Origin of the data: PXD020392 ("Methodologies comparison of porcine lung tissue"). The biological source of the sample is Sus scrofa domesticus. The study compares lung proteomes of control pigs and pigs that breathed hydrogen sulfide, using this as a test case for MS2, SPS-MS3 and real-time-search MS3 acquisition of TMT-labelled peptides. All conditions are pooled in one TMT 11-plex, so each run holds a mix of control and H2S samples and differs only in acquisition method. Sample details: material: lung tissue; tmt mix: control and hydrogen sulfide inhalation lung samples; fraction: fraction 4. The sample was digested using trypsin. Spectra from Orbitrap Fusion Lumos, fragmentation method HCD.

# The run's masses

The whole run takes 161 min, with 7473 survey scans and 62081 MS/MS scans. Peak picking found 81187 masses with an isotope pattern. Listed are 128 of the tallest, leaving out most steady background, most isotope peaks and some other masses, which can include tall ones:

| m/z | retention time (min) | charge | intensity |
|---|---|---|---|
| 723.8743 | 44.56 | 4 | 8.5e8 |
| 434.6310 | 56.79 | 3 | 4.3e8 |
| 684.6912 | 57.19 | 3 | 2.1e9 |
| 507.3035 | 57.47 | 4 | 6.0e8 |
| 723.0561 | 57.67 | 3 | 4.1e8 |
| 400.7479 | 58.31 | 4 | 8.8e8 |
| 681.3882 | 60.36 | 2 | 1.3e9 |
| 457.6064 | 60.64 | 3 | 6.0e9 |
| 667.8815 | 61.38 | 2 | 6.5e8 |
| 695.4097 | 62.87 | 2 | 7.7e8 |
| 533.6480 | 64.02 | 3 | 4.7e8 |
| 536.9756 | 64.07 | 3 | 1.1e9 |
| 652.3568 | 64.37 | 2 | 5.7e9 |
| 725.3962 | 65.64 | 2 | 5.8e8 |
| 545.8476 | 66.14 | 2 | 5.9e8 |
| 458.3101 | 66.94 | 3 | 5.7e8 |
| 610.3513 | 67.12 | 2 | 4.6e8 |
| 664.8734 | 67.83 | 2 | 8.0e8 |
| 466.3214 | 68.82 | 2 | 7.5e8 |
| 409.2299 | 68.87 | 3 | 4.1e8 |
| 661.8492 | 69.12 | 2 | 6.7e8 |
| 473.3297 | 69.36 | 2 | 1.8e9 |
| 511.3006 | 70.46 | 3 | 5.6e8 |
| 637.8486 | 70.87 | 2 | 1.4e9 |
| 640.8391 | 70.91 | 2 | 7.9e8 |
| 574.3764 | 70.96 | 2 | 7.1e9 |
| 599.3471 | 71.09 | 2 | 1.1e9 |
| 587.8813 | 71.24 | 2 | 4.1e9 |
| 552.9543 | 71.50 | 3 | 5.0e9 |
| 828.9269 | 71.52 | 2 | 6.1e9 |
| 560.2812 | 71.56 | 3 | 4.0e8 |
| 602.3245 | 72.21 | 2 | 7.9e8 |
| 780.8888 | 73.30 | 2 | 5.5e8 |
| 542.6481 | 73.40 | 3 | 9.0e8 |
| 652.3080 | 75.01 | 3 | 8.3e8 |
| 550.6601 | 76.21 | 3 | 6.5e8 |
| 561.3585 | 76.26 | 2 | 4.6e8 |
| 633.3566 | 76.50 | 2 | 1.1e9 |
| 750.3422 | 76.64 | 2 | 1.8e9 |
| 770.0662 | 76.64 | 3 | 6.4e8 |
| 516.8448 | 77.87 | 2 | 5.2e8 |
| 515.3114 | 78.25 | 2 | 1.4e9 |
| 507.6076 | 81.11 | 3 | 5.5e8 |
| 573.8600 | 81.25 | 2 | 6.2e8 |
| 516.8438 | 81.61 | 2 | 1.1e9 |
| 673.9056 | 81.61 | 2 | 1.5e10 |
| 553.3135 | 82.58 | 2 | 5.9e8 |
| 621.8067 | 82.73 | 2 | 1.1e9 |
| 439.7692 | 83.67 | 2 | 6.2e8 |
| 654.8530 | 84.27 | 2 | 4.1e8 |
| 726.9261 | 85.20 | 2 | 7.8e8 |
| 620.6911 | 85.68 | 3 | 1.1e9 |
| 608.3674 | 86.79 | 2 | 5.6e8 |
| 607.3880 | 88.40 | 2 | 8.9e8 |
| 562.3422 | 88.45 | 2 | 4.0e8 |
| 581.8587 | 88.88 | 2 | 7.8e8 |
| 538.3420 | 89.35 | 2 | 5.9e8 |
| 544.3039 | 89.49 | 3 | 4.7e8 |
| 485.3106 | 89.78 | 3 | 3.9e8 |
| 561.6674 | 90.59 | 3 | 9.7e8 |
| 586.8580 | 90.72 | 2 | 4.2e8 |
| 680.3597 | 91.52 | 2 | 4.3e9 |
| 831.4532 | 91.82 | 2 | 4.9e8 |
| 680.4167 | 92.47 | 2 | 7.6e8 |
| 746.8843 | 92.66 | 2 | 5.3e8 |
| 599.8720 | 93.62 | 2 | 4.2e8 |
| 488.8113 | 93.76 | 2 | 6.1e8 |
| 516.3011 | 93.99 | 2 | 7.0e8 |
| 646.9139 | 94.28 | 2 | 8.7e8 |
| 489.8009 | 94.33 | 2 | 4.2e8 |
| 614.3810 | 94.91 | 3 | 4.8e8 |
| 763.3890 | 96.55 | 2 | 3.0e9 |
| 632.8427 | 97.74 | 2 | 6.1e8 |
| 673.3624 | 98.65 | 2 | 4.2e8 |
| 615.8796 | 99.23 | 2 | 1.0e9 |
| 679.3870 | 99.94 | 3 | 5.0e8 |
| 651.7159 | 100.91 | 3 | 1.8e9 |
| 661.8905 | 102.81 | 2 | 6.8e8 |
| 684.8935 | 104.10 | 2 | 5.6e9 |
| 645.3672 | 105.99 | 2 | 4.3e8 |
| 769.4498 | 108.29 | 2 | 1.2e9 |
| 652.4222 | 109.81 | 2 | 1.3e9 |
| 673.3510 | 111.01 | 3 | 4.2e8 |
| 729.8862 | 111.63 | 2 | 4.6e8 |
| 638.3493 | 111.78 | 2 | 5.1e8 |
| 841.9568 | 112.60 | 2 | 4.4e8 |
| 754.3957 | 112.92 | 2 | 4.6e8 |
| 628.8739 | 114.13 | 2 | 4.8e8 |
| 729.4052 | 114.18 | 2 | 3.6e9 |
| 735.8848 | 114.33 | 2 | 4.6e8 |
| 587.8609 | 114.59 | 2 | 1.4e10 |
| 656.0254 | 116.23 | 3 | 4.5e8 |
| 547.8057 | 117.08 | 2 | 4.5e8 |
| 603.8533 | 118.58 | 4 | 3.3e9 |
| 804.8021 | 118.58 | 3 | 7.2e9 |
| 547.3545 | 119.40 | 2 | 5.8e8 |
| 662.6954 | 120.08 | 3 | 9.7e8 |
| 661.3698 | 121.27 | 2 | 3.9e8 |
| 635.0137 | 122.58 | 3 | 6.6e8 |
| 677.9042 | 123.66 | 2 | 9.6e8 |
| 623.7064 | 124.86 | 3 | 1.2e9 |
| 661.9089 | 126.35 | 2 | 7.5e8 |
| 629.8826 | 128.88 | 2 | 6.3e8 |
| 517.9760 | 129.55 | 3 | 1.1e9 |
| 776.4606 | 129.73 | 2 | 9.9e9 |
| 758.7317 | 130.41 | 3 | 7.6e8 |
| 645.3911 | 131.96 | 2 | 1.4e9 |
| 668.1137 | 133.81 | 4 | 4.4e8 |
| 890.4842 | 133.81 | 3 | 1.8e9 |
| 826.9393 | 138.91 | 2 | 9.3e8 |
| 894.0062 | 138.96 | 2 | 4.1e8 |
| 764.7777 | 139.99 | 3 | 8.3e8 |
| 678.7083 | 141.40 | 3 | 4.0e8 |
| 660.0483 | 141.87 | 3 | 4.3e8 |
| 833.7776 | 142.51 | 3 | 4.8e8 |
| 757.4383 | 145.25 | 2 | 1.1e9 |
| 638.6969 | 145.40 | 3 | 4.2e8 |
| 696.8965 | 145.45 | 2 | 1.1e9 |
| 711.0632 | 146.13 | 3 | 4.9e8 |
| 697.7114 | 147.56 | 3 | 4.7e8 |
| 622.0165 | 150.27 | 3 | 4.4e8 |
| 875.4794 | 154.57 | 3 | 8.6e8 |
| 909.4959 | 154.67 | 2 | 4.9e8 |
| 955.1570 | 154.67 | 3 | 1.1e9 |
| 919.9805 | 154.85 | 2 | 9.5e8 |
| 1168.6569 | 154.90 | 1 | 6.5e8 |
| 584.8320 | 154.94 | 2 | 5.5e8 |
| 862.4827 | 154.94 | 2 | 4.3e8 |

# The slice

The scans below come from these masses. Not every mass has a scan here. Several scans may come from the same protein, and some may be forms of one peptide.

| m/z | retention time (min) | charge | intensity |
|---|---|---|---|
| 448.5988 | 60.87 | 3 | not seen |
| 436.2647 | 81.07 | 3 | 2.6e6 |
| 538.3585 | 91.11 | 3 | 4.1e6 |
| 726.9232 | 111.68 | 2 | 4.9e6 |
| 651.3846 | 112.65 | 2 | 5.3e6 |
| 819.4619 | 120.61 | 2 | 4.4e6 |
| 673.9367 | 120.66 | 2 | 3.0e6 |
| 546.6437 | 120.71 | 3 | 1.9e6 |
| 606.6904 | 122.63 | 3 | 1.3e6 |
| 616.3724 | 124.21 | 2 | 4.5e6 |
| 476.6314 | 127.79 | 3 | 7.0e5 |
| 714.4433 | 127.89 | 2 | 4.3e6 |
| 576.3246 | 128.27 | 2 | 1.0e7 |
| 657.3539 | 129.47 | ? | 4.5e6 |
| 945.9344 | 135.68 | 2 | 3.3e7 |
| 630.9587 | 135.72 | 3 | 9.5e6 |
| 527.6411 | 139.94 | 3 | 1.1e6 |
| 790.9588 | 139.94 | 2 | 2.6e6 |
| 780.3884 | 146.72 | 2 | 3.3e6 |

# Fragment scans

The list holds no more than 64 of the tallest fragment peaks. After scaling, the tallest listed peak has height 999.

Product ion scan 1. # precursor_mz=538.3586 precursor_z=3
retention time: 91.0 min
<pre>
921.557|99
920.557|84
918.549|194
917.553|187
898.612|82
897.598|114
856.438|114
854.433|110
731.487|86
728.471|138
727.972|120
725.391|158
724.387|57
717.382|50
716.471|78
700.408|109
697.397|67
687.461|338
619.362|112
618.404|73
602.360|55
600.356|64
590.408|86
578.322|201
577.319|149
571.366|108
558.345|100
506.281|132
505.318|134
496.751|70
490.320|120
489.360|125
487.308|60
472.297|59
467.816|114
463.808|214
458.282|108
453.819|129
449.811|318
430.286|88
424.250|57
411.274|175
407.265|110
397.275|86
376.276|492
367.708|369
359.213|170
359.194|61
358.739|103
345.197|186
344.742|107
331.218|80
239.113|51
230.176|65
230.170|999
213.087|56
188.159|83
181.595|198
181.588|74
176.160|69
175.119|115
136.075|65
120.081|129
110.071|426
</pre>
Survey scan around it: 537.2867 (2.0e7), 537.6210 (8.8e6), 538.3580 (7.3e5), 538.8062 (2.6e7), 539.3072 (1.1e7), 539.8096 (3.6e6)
Ions assigned:
m/z 376.276: y1
m/z 489.360: y2
m/z 590.408: y3
m/z 687.461: y4
m/z 897.598: y6
m/z 359.213: b1
m/z 716.471: b2
m/z 358.739: b2^2
m/z 407.265: b3^2
m/z 463.808: b4^2
m/z 331.218: a1
m/z 230.170: intact tag
Top candidate: (+229.16)-EK(+229.16)PLPTLK(+229.16) (99%)
Protein: Phosphatidylinositol-4-phosphate 5-kinase type 1 alpha (PIP5K1A, A0A8D1I322)

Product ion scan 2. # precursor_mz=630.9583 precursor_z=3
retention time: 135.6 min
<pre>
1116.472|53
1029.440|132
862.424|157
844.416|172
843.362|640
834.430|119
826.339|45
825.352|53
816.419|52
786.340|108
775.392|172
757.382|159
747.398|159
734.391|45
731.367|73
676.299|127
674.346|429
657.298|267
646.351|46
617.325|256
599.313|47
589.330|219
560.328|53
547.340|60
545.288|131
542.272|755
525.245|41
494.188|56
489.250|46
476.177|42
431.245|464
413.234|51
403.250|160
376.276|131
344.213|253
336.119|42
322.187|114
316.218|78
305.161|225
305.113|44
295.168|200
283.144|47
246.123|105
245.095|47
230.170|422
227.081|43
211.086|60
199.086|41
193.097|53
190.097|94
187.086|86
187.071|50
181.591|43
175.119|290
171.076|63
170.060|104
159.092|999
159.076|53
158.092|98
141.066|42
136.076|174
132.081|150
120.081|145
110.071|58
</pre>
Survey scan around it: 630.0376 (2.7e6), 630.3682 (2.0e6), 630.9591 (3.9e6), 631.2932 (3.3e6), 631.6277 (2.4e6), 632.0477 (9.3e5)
Ions assigned:
m/z 175.119: y1
m/z 322.187: y2
m/z 542.272: y4
m/z 657.298: y5
m/z 786.340: y6
m/z 843.362: y7
m/z 1029.440: y8
m/z 1116.472: y9
m/z 344.213: b1
m/z 431.245: b2
m/z 617.325: b3
m/z 674.346: b4
m/z 775.392: b5
m/z 862.424: b6
m/z 158.092: y1-NH3
m/z 305.161: y2-NH3
m/z 525.245: y4-NH3
m/z 825.352: y7-H2O
m/z 826.339: y7-NH3
m/z 413.234: b2-H2O
m/z 599.313: b3-H2O
m/z 757.382: b5-H2O
m/z 844.416: b6-H2O
m/z 316.218: a1
m/z 403.250: a2
m/z 589.330: a3
m/z 646.351: a4
m/z 747.398: a5
m/z 834.430: a6
m/z 141.066: internal GT-H2O
m/z 159.076: internal GT
m/z 187.071: internal GE
m/z 336.119: internal DGY
m/z 120.081: F immonium
m/z 136.076: Y immonium
m/z 159.092: W immonium
m/z 230.170: intact tag
Top candidate: (+229.16)-NSWGTSWGEDGYFR (99%)
Protein: Dipeptidyl peptidase 1 (A0A8D1JRG7)

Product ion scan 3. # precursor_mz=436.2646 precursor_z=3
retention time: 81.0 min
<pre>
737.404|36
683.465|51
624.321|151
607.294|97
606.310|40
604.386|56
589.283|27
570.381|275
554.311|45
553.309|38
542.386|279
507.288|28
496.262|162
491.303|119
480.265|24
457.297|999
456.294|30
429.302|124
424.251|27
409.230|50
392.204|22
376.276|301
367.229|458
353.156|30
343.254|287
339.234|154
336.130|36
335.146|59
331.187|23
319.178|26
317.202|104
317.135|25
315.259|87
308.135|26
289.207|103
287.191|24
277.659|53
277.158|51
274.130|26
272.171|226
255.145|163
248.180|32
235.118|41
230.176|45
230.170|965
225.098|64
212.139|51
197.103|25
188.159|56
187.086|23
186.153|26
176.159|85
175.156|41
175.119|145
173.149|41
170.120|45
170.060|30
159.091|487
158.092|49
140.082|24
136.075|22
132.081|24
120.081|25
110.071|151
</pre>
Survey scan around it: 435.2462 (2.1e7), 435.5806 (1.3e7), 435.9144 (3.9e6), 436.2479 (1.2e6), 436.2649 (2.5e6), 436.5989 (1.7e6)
Ions assigned:
m/z 175.119: y1
m/z 272.171: y2
m/z 409.230: y3
m/z 496.262: y4
m/z 624.321: y5
m/z 737.404: y6
m/z 343.254: b1
m/z 457.297: b2
m/z 570.381: b3
m/z 683.465: b4
m/z 158.092: y1-NH3
m/z 255.145: y2-NH3
m/z 392.204: y3-NH3
m/z 606.310: y5-H2O
m/z 607.294: y5-NH3
m/z 315.259: a1
m/z 429.302: a2
m/z 542.386: a3
m/z 197.103: internal SH-CO
m/z 225.098: internal SH
m/z 235.118: internal HP
m/z 335.146: internal QSH-H2O
m/z 353.156: internal QSH
m/z 110.071: H immonium
m/z 230.170: intact tag
Top candidate: (+229.16)-LNLLQSHPR (99%)
Protein: Glutaminyl-peptide cyclotransferase-like protein (A0A8D1AQP6)

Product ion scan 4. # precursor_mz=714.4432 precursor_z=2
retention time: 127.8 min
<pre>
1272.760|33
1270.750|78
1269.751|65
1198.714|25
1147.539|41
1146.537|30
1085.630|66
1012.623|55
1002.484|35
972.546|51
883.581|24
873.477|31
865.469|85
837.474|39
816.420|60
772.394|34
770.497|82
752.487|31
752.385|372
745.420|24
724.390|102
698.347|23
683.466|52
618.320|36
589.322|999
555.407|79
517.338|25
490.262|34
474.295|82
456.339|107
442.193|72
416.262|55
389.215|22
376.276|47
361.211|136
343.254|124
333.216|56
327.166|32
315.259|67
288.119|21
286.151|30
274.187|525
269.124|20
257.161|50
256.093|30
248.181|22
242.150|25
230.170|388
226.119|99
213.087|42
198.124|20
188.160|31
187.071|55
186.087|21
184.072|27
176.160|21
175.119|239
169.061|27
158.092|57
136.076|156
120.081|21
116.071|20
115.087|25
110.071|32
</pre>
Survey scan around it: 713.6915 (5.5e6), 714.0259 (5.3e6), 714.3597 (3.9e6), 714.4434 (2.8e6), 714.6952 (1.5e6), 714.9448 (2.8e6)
Ions assigned:
m/z 175.119: y1
m/z 416.262: y3
m/z 745.420: y6
m/z 873.477: y7
m/z 972.546: y8
m/z 1085.630: y9
m/z 343.254: b1
m/z 456.339: b2
m/z 555.407: b3
m/z 683.466: b4
m/z 770.497: b5
m/z 883.581: b6
m/z 1012.623: b7
m/z 158.092: y1-NH3
m/z 286.151: y2-NH3
m/z 752.487: b5-H2O
m/z 315.259: a1
m/z 230.170: intact tag
Top candidate: (+229.16)-LLVQSIELQR (99%)
Protein: VPS39 subunit of HOPS complex (VPS39, A0A8D0WSN8)

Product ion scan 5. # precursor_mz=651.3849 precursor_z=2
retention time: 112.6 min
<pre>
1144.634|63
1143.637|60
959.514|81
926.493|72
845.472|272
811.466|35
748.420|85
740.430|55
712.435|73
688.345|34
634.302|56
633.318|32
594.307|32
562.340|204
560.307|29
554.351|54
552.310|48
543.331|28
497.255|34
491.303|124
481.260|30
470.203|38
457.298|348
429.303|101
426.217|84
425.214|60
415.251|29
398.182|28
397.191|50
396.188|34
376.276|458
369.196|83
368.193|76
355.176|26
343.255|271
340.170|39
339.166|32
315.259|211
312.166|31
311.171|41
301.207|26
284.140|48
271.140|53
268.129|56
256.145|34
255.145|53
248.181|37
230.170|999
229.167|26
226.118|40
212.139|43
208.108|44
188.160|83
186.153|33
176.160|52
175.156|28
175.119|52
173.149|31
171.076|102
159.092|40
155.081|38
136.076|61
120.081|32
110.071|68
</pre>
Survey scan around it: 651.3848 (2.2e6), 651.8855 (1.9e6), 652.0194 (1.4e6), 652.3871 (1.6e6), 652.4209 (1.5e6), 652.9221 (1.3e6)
Ions assigned:
m/z 376.276: y1
m/z 491.303: y2
m/z 562.340: y3
m/z 748.420: y4
m/z 845.472: y5
m/z 959.514: y6
m/z 343.255: b1
m/z 457.298: b2
m/z 554.351: b3
m/z 740.430: b4
m/z 811.466: b5
m/z 926.493: b6
m/z 315.259: a1
m/z 429.303: a2
m/z 712.435: a4
m/z 256.145: internal PW-CO
m/z 284.140: internal PW
m/z 355.176: internal PWA
m/z 398.182: internal NPW
m/z 470.203: internal PWAD
m/z 159.092: W immonium
m/z 230.170: intact tag
Top candidate: (+229.16)-LNPWADK(+229.16) (99%)
Protein: lysophospholipase (PNPLA6, A0A0B8S029)

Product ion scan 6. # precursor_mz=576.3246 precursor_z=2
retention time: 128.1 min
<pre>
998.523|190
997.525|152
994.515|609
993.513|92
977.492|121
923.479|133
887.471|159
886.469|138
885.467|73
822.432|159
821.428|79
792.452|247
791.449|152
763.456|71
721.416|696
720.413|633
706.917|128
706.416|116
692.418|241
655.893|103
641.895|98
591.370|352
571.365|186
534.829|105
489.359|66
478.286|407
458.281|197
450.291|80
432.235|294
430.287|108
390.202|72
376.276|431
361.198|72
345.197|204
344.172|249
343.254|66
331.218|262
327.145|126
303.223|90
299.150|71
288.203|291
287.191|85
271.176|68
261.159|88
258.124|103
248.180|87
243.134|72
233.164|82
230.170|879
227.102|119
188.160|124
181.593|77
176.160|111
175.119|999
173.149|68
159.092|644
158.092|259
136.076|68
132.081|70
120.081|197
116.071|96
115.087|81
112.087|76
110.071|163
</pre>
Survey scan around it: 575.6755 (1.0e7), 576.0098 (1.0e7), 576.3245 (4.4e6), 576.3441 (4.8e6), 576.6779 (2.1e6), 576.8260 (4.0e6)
Ions assigned:
m/z 175.119: y1
m/z 361.198: y2
m/z 432.235: y3
m/z 821.428: y6
m/z 331.218: b1
m/z 478.286: b2
m/z 591.370: b3
m/z 720.413: b4
m/z 791.449: b5
m/z 158.092: y1-NH3
m/z 344.172: y2-NH3
m/z 303.223: a1
m/z 450.291: a2
m/z 692.418: a4
m/z 763.456: a5
m/z 390.202: internal FLE
m/z 112.087: R-NH3 immonium
m/z 120.081: F immonium
m/z 159.092: W immonium
m/z 230.170: intact tag
Top candidate: (+229.16)-TFLEAWR (99%)
Protein: Endosialin (CD248, A0A4X1TSQ9)

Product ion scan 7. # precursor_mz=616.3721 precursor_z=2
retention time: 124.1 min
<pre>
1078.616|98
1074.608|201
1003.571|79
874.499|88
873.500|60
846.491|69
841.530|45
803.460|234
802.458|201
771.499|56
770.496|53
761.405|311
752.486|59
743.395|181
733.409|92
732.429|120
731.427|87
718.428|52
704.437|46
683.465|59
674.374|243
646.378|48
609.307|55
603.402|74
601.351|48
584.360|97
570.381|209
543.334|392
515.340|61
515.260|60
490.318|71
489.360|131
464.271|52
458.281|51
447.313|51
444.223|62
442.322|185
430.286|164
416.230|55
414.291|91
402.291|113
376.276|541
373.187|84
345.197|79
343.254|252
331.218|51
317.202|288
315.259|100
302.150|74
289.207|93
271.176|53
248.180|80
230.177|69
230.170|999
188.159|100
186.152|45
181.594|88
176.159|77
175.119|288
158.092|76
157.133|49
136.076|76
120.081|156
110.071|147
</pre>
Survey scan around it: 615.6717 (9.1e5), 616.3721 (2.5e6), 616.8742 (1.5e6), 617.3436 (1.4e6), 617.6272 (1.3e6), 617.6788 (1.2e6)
Ions assigned:
m/z 175.119: y1
m/z 317.202: b1
m/z 430.286: b2
m/z 584.360: b4
m/z 731.427: b5
m/z 802.458: b6
m/z 873.500: b7
m/z 158.092: y1-NH3
m/z 271.176: y2-NH3
m/z 289.207: a1
m/z 402.291: a2
m/z 302.150: internal PGF
m/z 373.187: internal PGFA
m/z 444.223: internal PGFAA
m/z 515.260: internal PGFAAA
m/z 120.081: F immonium
m/z 230.170: intact tag
Top candidate: (+229.16)-SLPGFAAALR (95%)
Protein: Phosphopantothenate--cysteine ligase (PPCS, A0A4X1W858)
Likely interfering peptide: (+229.16)-LAEMSLEQDNIK(+229.16) [z=3] - y1 376.276, b2 414.291, y2 489.360, b3 543.334, y3 603.402, b4 674.374, y4 718.428, b5 761.405, y5 846.491

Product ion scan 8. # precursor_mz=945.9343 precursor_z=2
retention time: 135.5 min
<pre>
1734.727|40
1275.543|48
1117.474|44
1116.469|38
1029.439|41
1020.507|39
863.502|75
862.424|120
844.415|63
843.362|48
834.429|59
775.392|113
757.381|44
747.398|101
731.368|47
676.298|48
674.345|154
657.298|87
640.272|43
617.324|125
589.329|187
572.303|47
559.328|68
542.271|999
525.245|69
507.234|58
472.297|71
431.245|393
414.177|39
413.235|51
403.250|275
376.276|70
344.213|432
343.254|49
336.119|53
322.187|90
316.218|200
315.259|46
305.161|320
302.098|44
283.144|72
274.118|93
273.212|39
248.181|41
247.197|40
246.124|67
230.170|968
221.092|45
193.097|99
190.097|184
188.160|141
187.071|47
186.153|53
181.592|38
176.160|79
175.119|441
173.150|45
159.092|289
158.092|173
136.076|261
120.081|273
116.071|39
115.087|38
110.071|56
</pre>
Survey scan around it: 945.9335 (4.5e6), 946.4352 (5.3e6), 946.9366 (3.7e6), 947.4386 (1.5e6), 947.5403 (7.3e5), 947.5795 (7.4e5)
Same neutral mass as scan 2, in a different charge state and at about the same time. Shared peaks include scan 2's b6, y1, y2, y4, y5, y7, y8 and y9.
Ions assigned:
m/z 175.119: y1
m/z 322.187: y2
m/z 542.271: y4
m/z 657.298: y5
m/z 843.362: y7
m/z 1029.439: y8
m/z 1116.469: y9
m/z 344.213: b1
m/z 431.245: b2
m/z 617.324: b3
m/z 674.345: b4
m/z 775.392: b5
m/z 862.424: b6
m/z 158.092: y1-NH3
m/z 305.161: y2-NH3
m/z 525.245: y4-NH3
m/z 640.272: y5-NH3
m/z 413.235: b2-H2O
m/z 757.381: b5-H2O
m/z 844.415: b6-H2O
m/z 316.218: a1
m/z 403.250: a2
m/z 589.329: a3
m/z 747.398: a5
m/z 834.429: a6
m/z 187.071: internal GE
m/z 193.097: internal GY-CO
m/z 221.092: internal GY
m/z 246.124: internal SW-CO
m/z 274.118: internal SW
m/z 302.098: internal GED
m/z 336.119: internal DGY
m/z 120.081: F immonium
m/z 136.076: Y immonium
m/z 159.092: W immonium
m/z 230.170: intact tag
m/z 1117.474: y9+i
Top candidate: (+229.16)-NSWGTSWGEDGYFR (99%)
Protein: Dipeptidyl peptidase 1 (A0A8D1JRG7)

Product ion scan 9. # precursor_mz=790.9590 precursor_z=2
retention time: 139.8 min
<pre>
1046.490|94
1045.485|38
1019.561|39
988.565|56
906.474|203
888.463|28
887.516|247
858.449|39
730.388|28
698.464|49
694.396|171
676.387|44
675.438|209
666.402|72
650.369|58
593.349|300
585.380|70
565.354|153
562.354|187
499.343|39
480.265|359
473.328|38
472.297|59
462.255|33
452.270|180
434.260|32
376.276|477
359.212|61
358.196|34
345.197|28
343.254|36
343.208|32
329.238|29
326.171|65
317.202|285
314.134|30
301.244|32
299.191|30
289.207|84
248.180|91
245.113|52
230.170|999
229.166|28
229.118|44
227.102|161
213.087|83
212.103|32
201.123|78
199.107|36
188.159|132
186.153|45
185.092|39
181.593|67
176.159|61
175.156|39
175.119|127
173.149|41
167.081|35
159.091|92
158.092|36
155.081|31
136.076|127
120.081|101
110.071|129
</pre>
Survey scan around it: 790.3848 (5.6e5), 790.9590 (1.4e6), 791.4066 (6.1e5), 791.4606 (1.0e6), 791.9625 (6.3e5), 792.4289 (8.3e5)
Ions assigned:
m/z 376.276: y1
m/z 562.354: y2
m/z 675.438: y3
m/z 887.516: y5
m/z 988.565: y6
m/z 317.202: b1
m/z 480.265: b2
m/z 593.349: b3
m/z 694.396: b4
m/z 906.474: b6
m/z 1019.561: b7
m/z 462.255: b2-H2O
m/z 676.387: b4-H2O
m/z 888.463: b6-H2O
m/z 289.207: a1
m/z 452.270: a2
m/z 565.354: a3
m/z 666.402: a4
m/z 185.092: internal PD-CO
m/z 199.107: internal TP
m/z 201.123: internal DL-CO
m/z 213.087: internal PD
m/z 229.118: internal DL
m/z 314.134: internal TPD
m/z 326.171: internal PDL
m/z 136.076: Y immonium
m/z 159.091: W immonium
m/z 230.170: intact tag
Top candidate: (+229.16)-SYLTPDLWK(+229.16) (99%)
Protein: Small ribosomal subunit protein uS5 (RPS2, A0A8D0NC99)

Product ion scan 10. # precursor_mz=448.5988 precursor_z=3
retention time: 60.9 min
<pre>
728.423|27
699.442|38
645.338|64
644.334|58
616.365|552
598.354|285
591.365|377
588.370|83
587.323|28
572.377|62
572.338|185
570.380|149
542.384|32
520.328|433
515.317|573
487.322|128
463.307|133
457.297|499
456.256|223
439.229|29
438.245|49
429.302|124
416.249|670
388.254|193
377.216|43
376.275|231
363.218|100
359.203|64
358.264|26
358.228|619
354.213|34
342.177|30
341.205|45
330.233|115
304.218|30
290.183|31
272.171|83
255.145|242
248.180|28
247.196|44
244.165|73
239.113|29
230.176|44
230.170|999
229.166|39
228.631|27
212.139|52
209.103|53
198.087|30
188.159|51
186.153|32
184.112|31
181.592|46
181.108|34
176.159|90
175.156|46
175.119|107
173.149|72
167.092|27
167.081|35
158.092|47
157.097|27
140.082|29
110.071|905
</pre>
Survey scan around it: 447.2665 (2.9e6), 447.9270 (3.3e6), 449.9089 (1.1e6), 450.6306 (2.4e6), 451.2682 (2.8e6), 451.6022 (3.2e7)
Ions assigned:
m/z 376.275: y1
m/z 463.307: y2
m/z 520.328: y3
m/z 591.365: y4
m/z 728.423: y5
m/z 416.249: b1
m/z 515.317: b2
m/z 616.365: b3
m/z 377.216: b4^2
m/z 358.264: y1-H2O
m/z 456.256: y7-NH3^2
m/z 598.354: b3-H2O
m/z 388.254: a1
m/z 487.322: a2
m/z 588.370: a3
m/z 181.108: internal HA-CO
m/z 209.103: internal HA
m/z 239.113: internal TH
m/z 110.071: H immonium
m/z 230.170: intact tag
Top candidate: (+229.16)-WVTHAGSK(+229.16) (99%)
Protein: Endosialin (CD248, A0A4X1TSQ9)

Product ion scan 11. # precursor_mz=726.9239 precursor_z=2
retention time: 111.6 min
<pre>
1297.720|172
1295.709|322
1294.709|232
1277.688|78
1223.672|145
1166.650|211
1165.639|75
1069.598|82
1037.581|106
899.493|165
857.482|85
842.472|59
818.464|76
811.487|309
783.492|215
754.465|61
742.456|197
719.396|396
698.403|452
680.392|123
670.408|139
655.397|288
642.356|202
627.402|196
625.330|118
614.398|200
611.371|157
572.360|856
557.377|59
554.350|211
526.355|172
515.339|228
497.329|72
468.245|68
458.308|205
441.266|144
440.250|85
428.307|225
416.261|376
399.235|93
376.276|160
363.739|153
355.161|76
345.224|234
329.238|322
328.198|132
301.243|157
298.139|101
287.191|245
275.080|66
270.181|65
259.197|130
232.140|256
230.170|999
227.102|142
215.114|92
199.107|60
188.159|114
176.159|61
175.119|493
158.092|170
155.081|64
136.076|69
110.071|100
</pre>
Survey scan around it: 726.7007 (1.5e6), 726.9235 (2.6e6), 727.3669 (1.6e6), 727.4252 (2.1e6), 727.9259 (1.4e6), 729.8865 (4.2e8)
Ions assigned:
m/z 175.119: y1
m/z 345.224: y3
m/z 416.261: y4
m/z 642.356: y6
m/z 842.472: y8
m/z 899.493: y9
m/z 1069.598: y11
m/z 1166.650: y12
m/z 287.191: b1
m/z 441.266: b3
m/z 554.350: b4
m/z 611.371: b5
m/z 698.403: b6
m/z 811.487: b7
m/z 1037.581: b9
m/z 1165.639: b11
m/z 158.092: y1-NH3
m/z 328.198: y3-NH3
m/z 399.235: y4-NH3
m/z 625.330: y6-NH3
m/z 680.392: b6-H2O
m/z 259.197: a1
m/z 526.355: a4
m/z 670.408: a6
m/z 783.492: a7
m/z 298.139: internal PEA
m/z 355.161: internal PEAG
m/z 468.245: internal PEAGL
m/z 230.170: intact tag
Top candidate: (+229.16)-GPGLGSLPEAGLR (99%)
Protein: Glutaminyl-peptide cyclotransferase-like protein (A0A8D1AQP6)
Likely interfering peptide: (+229.16)-VVSGM(+15.99)VNC(+57.02)NDDQGVLLGR [z=3] - y2 232.140, b2 428.307, y4 458.308, b3 515.339, y5 557.377, b4 572.360, y6 614.398, b5 719.396, y7 742.456, b6 818.464, y8 857.482

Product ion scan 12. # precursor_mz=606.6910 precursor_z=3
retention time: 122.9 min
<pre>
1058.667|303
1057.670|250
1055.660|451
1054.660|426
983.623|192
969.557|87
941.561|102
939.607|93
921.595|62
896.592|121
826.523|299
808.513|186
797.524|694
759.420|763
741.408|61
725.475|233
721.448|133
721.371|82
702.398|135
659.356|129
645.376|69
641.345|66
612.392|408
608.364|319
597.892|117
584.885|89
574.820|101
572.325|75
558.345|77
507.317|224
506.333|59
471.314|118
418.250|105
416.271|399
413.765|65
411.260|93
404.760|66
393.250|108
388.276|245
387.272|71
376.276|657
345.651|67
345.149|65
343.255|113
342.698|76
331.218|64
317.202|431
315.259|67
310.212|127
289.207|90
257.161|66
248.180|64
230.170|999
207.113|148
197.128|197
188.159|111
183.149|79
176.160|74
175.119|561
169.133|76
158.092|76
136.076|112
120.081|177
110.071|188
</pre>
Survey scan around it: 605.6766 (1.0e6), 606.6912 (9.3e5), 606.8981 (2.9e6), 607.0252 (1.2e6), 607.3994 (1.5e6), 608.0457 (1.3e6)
Ions assigned:
m/z 376.276: y1
m/z 507.317: y2
m/z 608.364: y3
m/z 721.448: y4
m/z 343.255: b1
m/z 471.314: b2
m/z 558.345: b3
m/z 645.376: b4
m/z 702.398: b5
m/z 759.420: b6
m/z 969.557: b8
m/z 741.408: b6-H2O
m/z 315.259: a1
m/z 941.561: a8
m/z 230.170: intact tag
Top candidate: (+229.16)-IQSSGGPLQITMK(+229.16) (99%)
Protein: Phosphopantothenate--cysteine ligase (PPCS, A0A4X1W858)

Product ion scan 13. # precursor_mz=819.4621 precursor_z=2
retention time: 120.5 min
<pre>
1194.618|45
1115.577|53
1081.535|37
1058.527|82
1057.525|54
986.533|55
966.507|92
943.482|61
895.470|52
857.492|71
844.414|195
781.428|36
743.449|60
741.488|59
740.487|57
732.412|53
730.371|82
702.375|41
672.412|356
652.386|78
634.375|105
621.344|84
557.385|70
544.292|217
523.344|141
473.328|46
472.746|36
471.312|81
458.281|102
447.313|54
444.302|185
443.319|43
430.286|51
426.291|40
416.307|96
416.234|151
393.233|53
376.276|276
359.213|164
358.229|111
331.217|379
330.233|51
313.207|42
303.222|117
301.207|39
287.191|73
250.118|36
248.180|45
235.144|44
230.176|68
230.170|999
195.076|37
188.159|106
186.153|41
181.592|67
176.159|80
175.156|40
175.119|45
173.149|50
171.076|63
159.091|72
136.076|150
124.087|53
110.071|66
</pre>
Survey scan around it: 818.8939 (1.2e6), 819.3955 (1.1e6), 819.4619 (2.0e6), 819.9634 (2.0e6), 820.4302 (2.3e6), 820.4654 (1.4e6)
Ions assigned:
m/z 376.276: y1
m/z 523.344: y2
m/z 652.386: y3
m/z 781.428: y4
m/z 895.470: y5
m/z 966.507: y6
m/z 1081.535: y7
m/z 1194.618: y8
m/z 331.217: b1
m/z 444.302: b2
m/z 557.385: b3
m/z 672.412: b4
m/z 743.449: b5
m/z 857.492: b6
m/z 986.533: b7
m/z 1115.577: b8
m/z 634.375: y3-H2O
m/z 426.291: b2-H2O
m/z 303.222: a1
m/z 416.307: a2
m/z 230.170: intact tag
Top candidate: (+229.16)-TILDANEEFK(+229.16) (99%)
Protein: BCL2 interacting protein 1 (BNIP1, A0A8D1MSB2)

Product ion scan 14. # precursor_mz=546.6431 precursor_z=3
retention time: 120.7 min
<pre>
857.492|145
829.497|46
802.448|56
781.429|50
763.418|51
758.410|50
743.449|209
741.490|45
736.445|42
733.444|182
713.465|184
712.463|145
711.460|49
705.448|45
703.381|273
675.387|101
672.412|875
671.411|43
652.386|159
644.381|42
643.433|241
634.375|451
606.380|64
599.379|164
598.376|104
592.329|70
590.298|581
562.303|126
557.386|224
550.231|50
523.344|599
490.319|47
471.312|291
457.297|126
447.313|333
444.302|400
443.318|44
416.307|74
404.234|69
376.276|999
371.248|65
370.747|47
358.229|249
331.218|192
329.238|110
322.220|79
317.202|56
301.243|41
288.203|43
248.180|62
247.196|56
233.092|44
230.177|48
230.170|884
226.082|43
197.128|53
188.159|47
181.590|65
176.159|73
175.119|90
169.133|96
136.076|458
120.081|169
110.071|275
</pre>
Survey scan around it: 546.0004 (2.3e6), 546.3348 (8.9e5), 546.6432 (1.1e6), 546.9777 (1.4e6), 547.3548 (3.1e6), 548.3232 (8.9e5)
Same neutral mass as scan 13, at another charge and at about the same time. Shared peaks include that scan's b3, b4, b5, b6, y1, y2, y3 and y4.
Ions assigned:
m/z 376.276: y1
m/z 523.344: y2
m/z 652.386: y3
m/z 781.429: y4
m/z 331.218: b1
m/z 444.302: b2
m/z 557.386: b3
m/z 672.412: b4
m/z 743.449: b5
m/z 857.492: b6
m/z 634.375: y3-H2O
m/z 763.418: y4-H2O
m/z 416.307: a2
m/z 829.497: a6
m/z 120.081: F immonium
m/z 230.170: intact tag
Top candidate: (+229.16)-TILDANEEFK(+229.16) (99%)
Protein: BCL2 interacting protein 1 (BNIP1, A0A8D1MSB2)

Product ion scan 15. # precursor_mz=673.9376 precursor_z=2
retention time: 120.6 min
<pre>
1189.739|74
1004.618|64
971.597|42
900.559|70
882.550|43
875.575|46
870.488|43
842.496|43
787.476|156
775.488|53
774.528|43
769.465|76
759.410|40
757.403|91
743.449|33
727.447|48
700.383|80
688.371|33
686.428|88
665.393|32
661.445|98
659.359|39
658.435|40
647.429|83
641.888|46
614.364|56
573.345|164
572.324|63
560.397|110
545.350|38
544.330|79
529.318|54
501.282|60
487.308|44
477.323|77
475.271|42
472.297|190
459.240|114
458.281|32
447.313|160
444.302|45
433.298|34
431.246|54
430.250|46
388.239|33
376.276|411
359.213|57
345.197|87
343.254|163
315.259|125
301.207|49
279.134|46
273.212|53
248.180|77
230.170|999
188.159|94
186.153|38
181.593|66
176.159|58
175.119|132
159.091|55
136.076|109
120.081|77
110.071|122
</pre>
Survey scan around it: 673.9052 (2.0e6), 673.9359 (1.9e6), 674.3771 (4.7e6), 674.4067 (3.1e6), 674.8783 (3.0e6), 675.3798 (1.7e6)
Ions assigned:
m/z 376.276: y1
m/z 447.313: y2
m/z 560.397: y3
m/z 661.445: y4
m/z 774.528: y5
m/z 875.575: y6
m/z 1004.618: y7
m/z 343.254: b1
m/z 472.297: b2
m/z 573.345: b3
m/z 686.428: b4
m/z 787.476: b5
m/z 900.559: b6
m/z 971.597: b7
m/z 769.465: b5-H2O
m/z 882.550: b6-H2O
m/z 315.259: a1
m/z 444.302: a2
m/z 545.350: a3
m/z 658.435: a4
m/z 230.170: intact tag
Top candidate: (+229.16)-IETLTLAK(+229.16) (99%)
Protein: Class A basic helix-loop-helix protein 15 (BHLHA15, A0A8D1CQE2)

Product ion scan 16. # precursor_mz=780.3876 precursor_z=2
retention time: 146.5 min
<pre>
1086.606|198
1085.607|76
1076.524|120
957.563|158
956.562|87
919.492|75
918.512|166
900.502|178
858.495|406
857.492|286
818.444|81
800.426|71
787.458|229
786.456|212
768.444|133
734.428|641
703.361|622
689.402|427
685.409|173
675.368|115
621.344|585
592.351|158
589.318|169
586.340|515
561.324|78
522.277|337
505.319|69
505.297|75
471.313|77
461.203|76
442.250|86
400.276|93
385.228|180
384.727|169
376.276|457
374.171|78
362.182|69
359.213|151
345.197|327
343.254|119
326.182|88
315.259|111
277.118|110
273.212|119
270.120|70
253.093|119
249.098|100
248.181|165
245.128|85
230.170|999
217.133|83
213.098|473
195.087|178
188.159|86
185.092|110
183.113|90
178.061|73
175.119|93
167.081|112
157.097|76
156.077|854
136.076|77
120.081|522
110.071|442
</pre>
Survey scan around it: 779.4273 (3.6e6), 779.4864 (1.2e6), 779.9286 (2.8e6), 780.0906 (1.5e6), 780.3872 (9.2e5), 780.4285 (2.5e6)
Ions assigned:
m/z 156.077: y1
m/z 270.120: y2
m/z 345.197: b1
m/z 442.250: b2
m/z 589.318: b3
m/z 703.361: b4
m/z 1076.524: b7
m/z 253.093: y2-NH3
m/z 561.324: a3
m/z 675.368: a4
m/z 374.171: internal PFE
m/z 110.071: H immonium
m/z 120.081: F immonium
m/z 230.170: intact tag
Top candidate: (+229.16)-DPFNPFELTNH (99%)
Protein: Dipeptidyl peptidase 1 (A0A8D1JRG7)

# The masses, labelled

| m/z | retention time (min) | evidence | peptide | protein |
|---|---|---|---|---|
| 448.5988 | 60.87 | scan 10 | (+229.16)-WVTHAGSK(+229.16) | CD248 |
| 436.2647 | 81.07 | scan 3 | (+229.16)-LNLLQSHPR | Glutaminyl-peptide cyclotransferase-like protein (A0A8D1AQP6) |
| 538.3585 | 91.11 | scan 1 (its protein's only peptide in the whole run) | (+229.16)-EK(+229.16)PLPTLK(+229.16) | PIP5K1A (rests on one peptide) |
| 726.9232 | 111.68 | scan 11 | (+229.16)-GPGLGSLPEAGLR | Glutaminyl-peptide cyclotransferase-like protein (A0A8D1AQP6) |
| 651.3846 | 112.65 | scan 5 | (+229.16)-LNPWADK(+229.16) | PNPLA6 |
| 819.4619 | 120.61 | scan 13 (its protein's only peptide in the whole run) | (+229.16)-TILDANEEFK(+229.16) | BNIP1 (rests on one peptide) |
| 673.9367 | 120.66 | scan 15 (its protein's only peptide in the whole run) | (+229.16)-IETLTLAK(+229.16) | BHLHA15 (rests on one peptide) |
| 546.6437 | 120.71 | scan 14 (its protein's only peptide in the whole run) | (+229.16)-TILDANEEFK(+229.16) | BNIP1 (rests on one peptide) |
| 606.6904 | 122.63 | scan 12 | (+229.16)-IQSSGGPLQITMK(+229.16) | PPCS |
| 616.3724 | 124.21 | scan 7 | (+229.16)-SLPGFAAALR | PPCS |
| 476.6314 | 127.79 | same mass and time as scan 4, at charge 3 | (+229.16)-LLVQSIELQR | VPS39 |
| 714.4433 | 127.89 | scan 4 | (+229.16)-LLVQSIELQR | VPS39 |
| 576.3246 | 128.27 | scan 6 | (+229.16)-TFLEAWR | CD248 |
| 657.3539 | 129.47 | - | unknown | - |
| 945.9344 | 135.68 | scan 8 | (+229.16)-NSWGTSWGEDGYFR | Dipeptidyl peptidase 1 (A0A8D1JRG7) |
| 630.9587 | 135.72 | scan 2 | (+229.16)-NSWGTSWGEDGYFR | Dipeptidyl peptidase 1 (A0A8D1JRG7) |
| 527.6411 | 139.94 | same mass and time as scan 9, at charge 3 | (+229.16)-SYLTPDLWK(+229.16) | RPS2 |
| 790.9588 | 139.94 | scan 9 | (+229.16)-SYLTPDLWK(+229.16) | RPS2 |
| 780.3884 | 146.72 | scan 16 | (+229.16)-DPFNPFELTNH | Dipeptidyl peptidase 1 (A0A8D1JRG7) |

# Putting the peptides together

- Scans 2, 8 and 16: 2 peptides of Dipeptidyl peptidase 1 (A0A8D1JRG7). These scans cover residues 397-407 and 429-442 of its 465 residues.
- Scans 3 and 11: 2 peptides of Glutaminyl-peptide cyclotransferase-like protein (A0A8D1AQP6). These scans cover residues 71-83 and 303-311 of its 383 residues.
- Scans 6 and 10: 2 peptides of Endosialin (CD248, A0A4X1TSQ9). These scans cover residues 43-49 and 740-747 of its 769 residues.
- Scans 7 and 12: 2 peptides of Phosphopantothenate--cysteine ligase (PPCS, A0A4X1W858). These scans cover residues 124-133 and 196-208 of its 311 residues.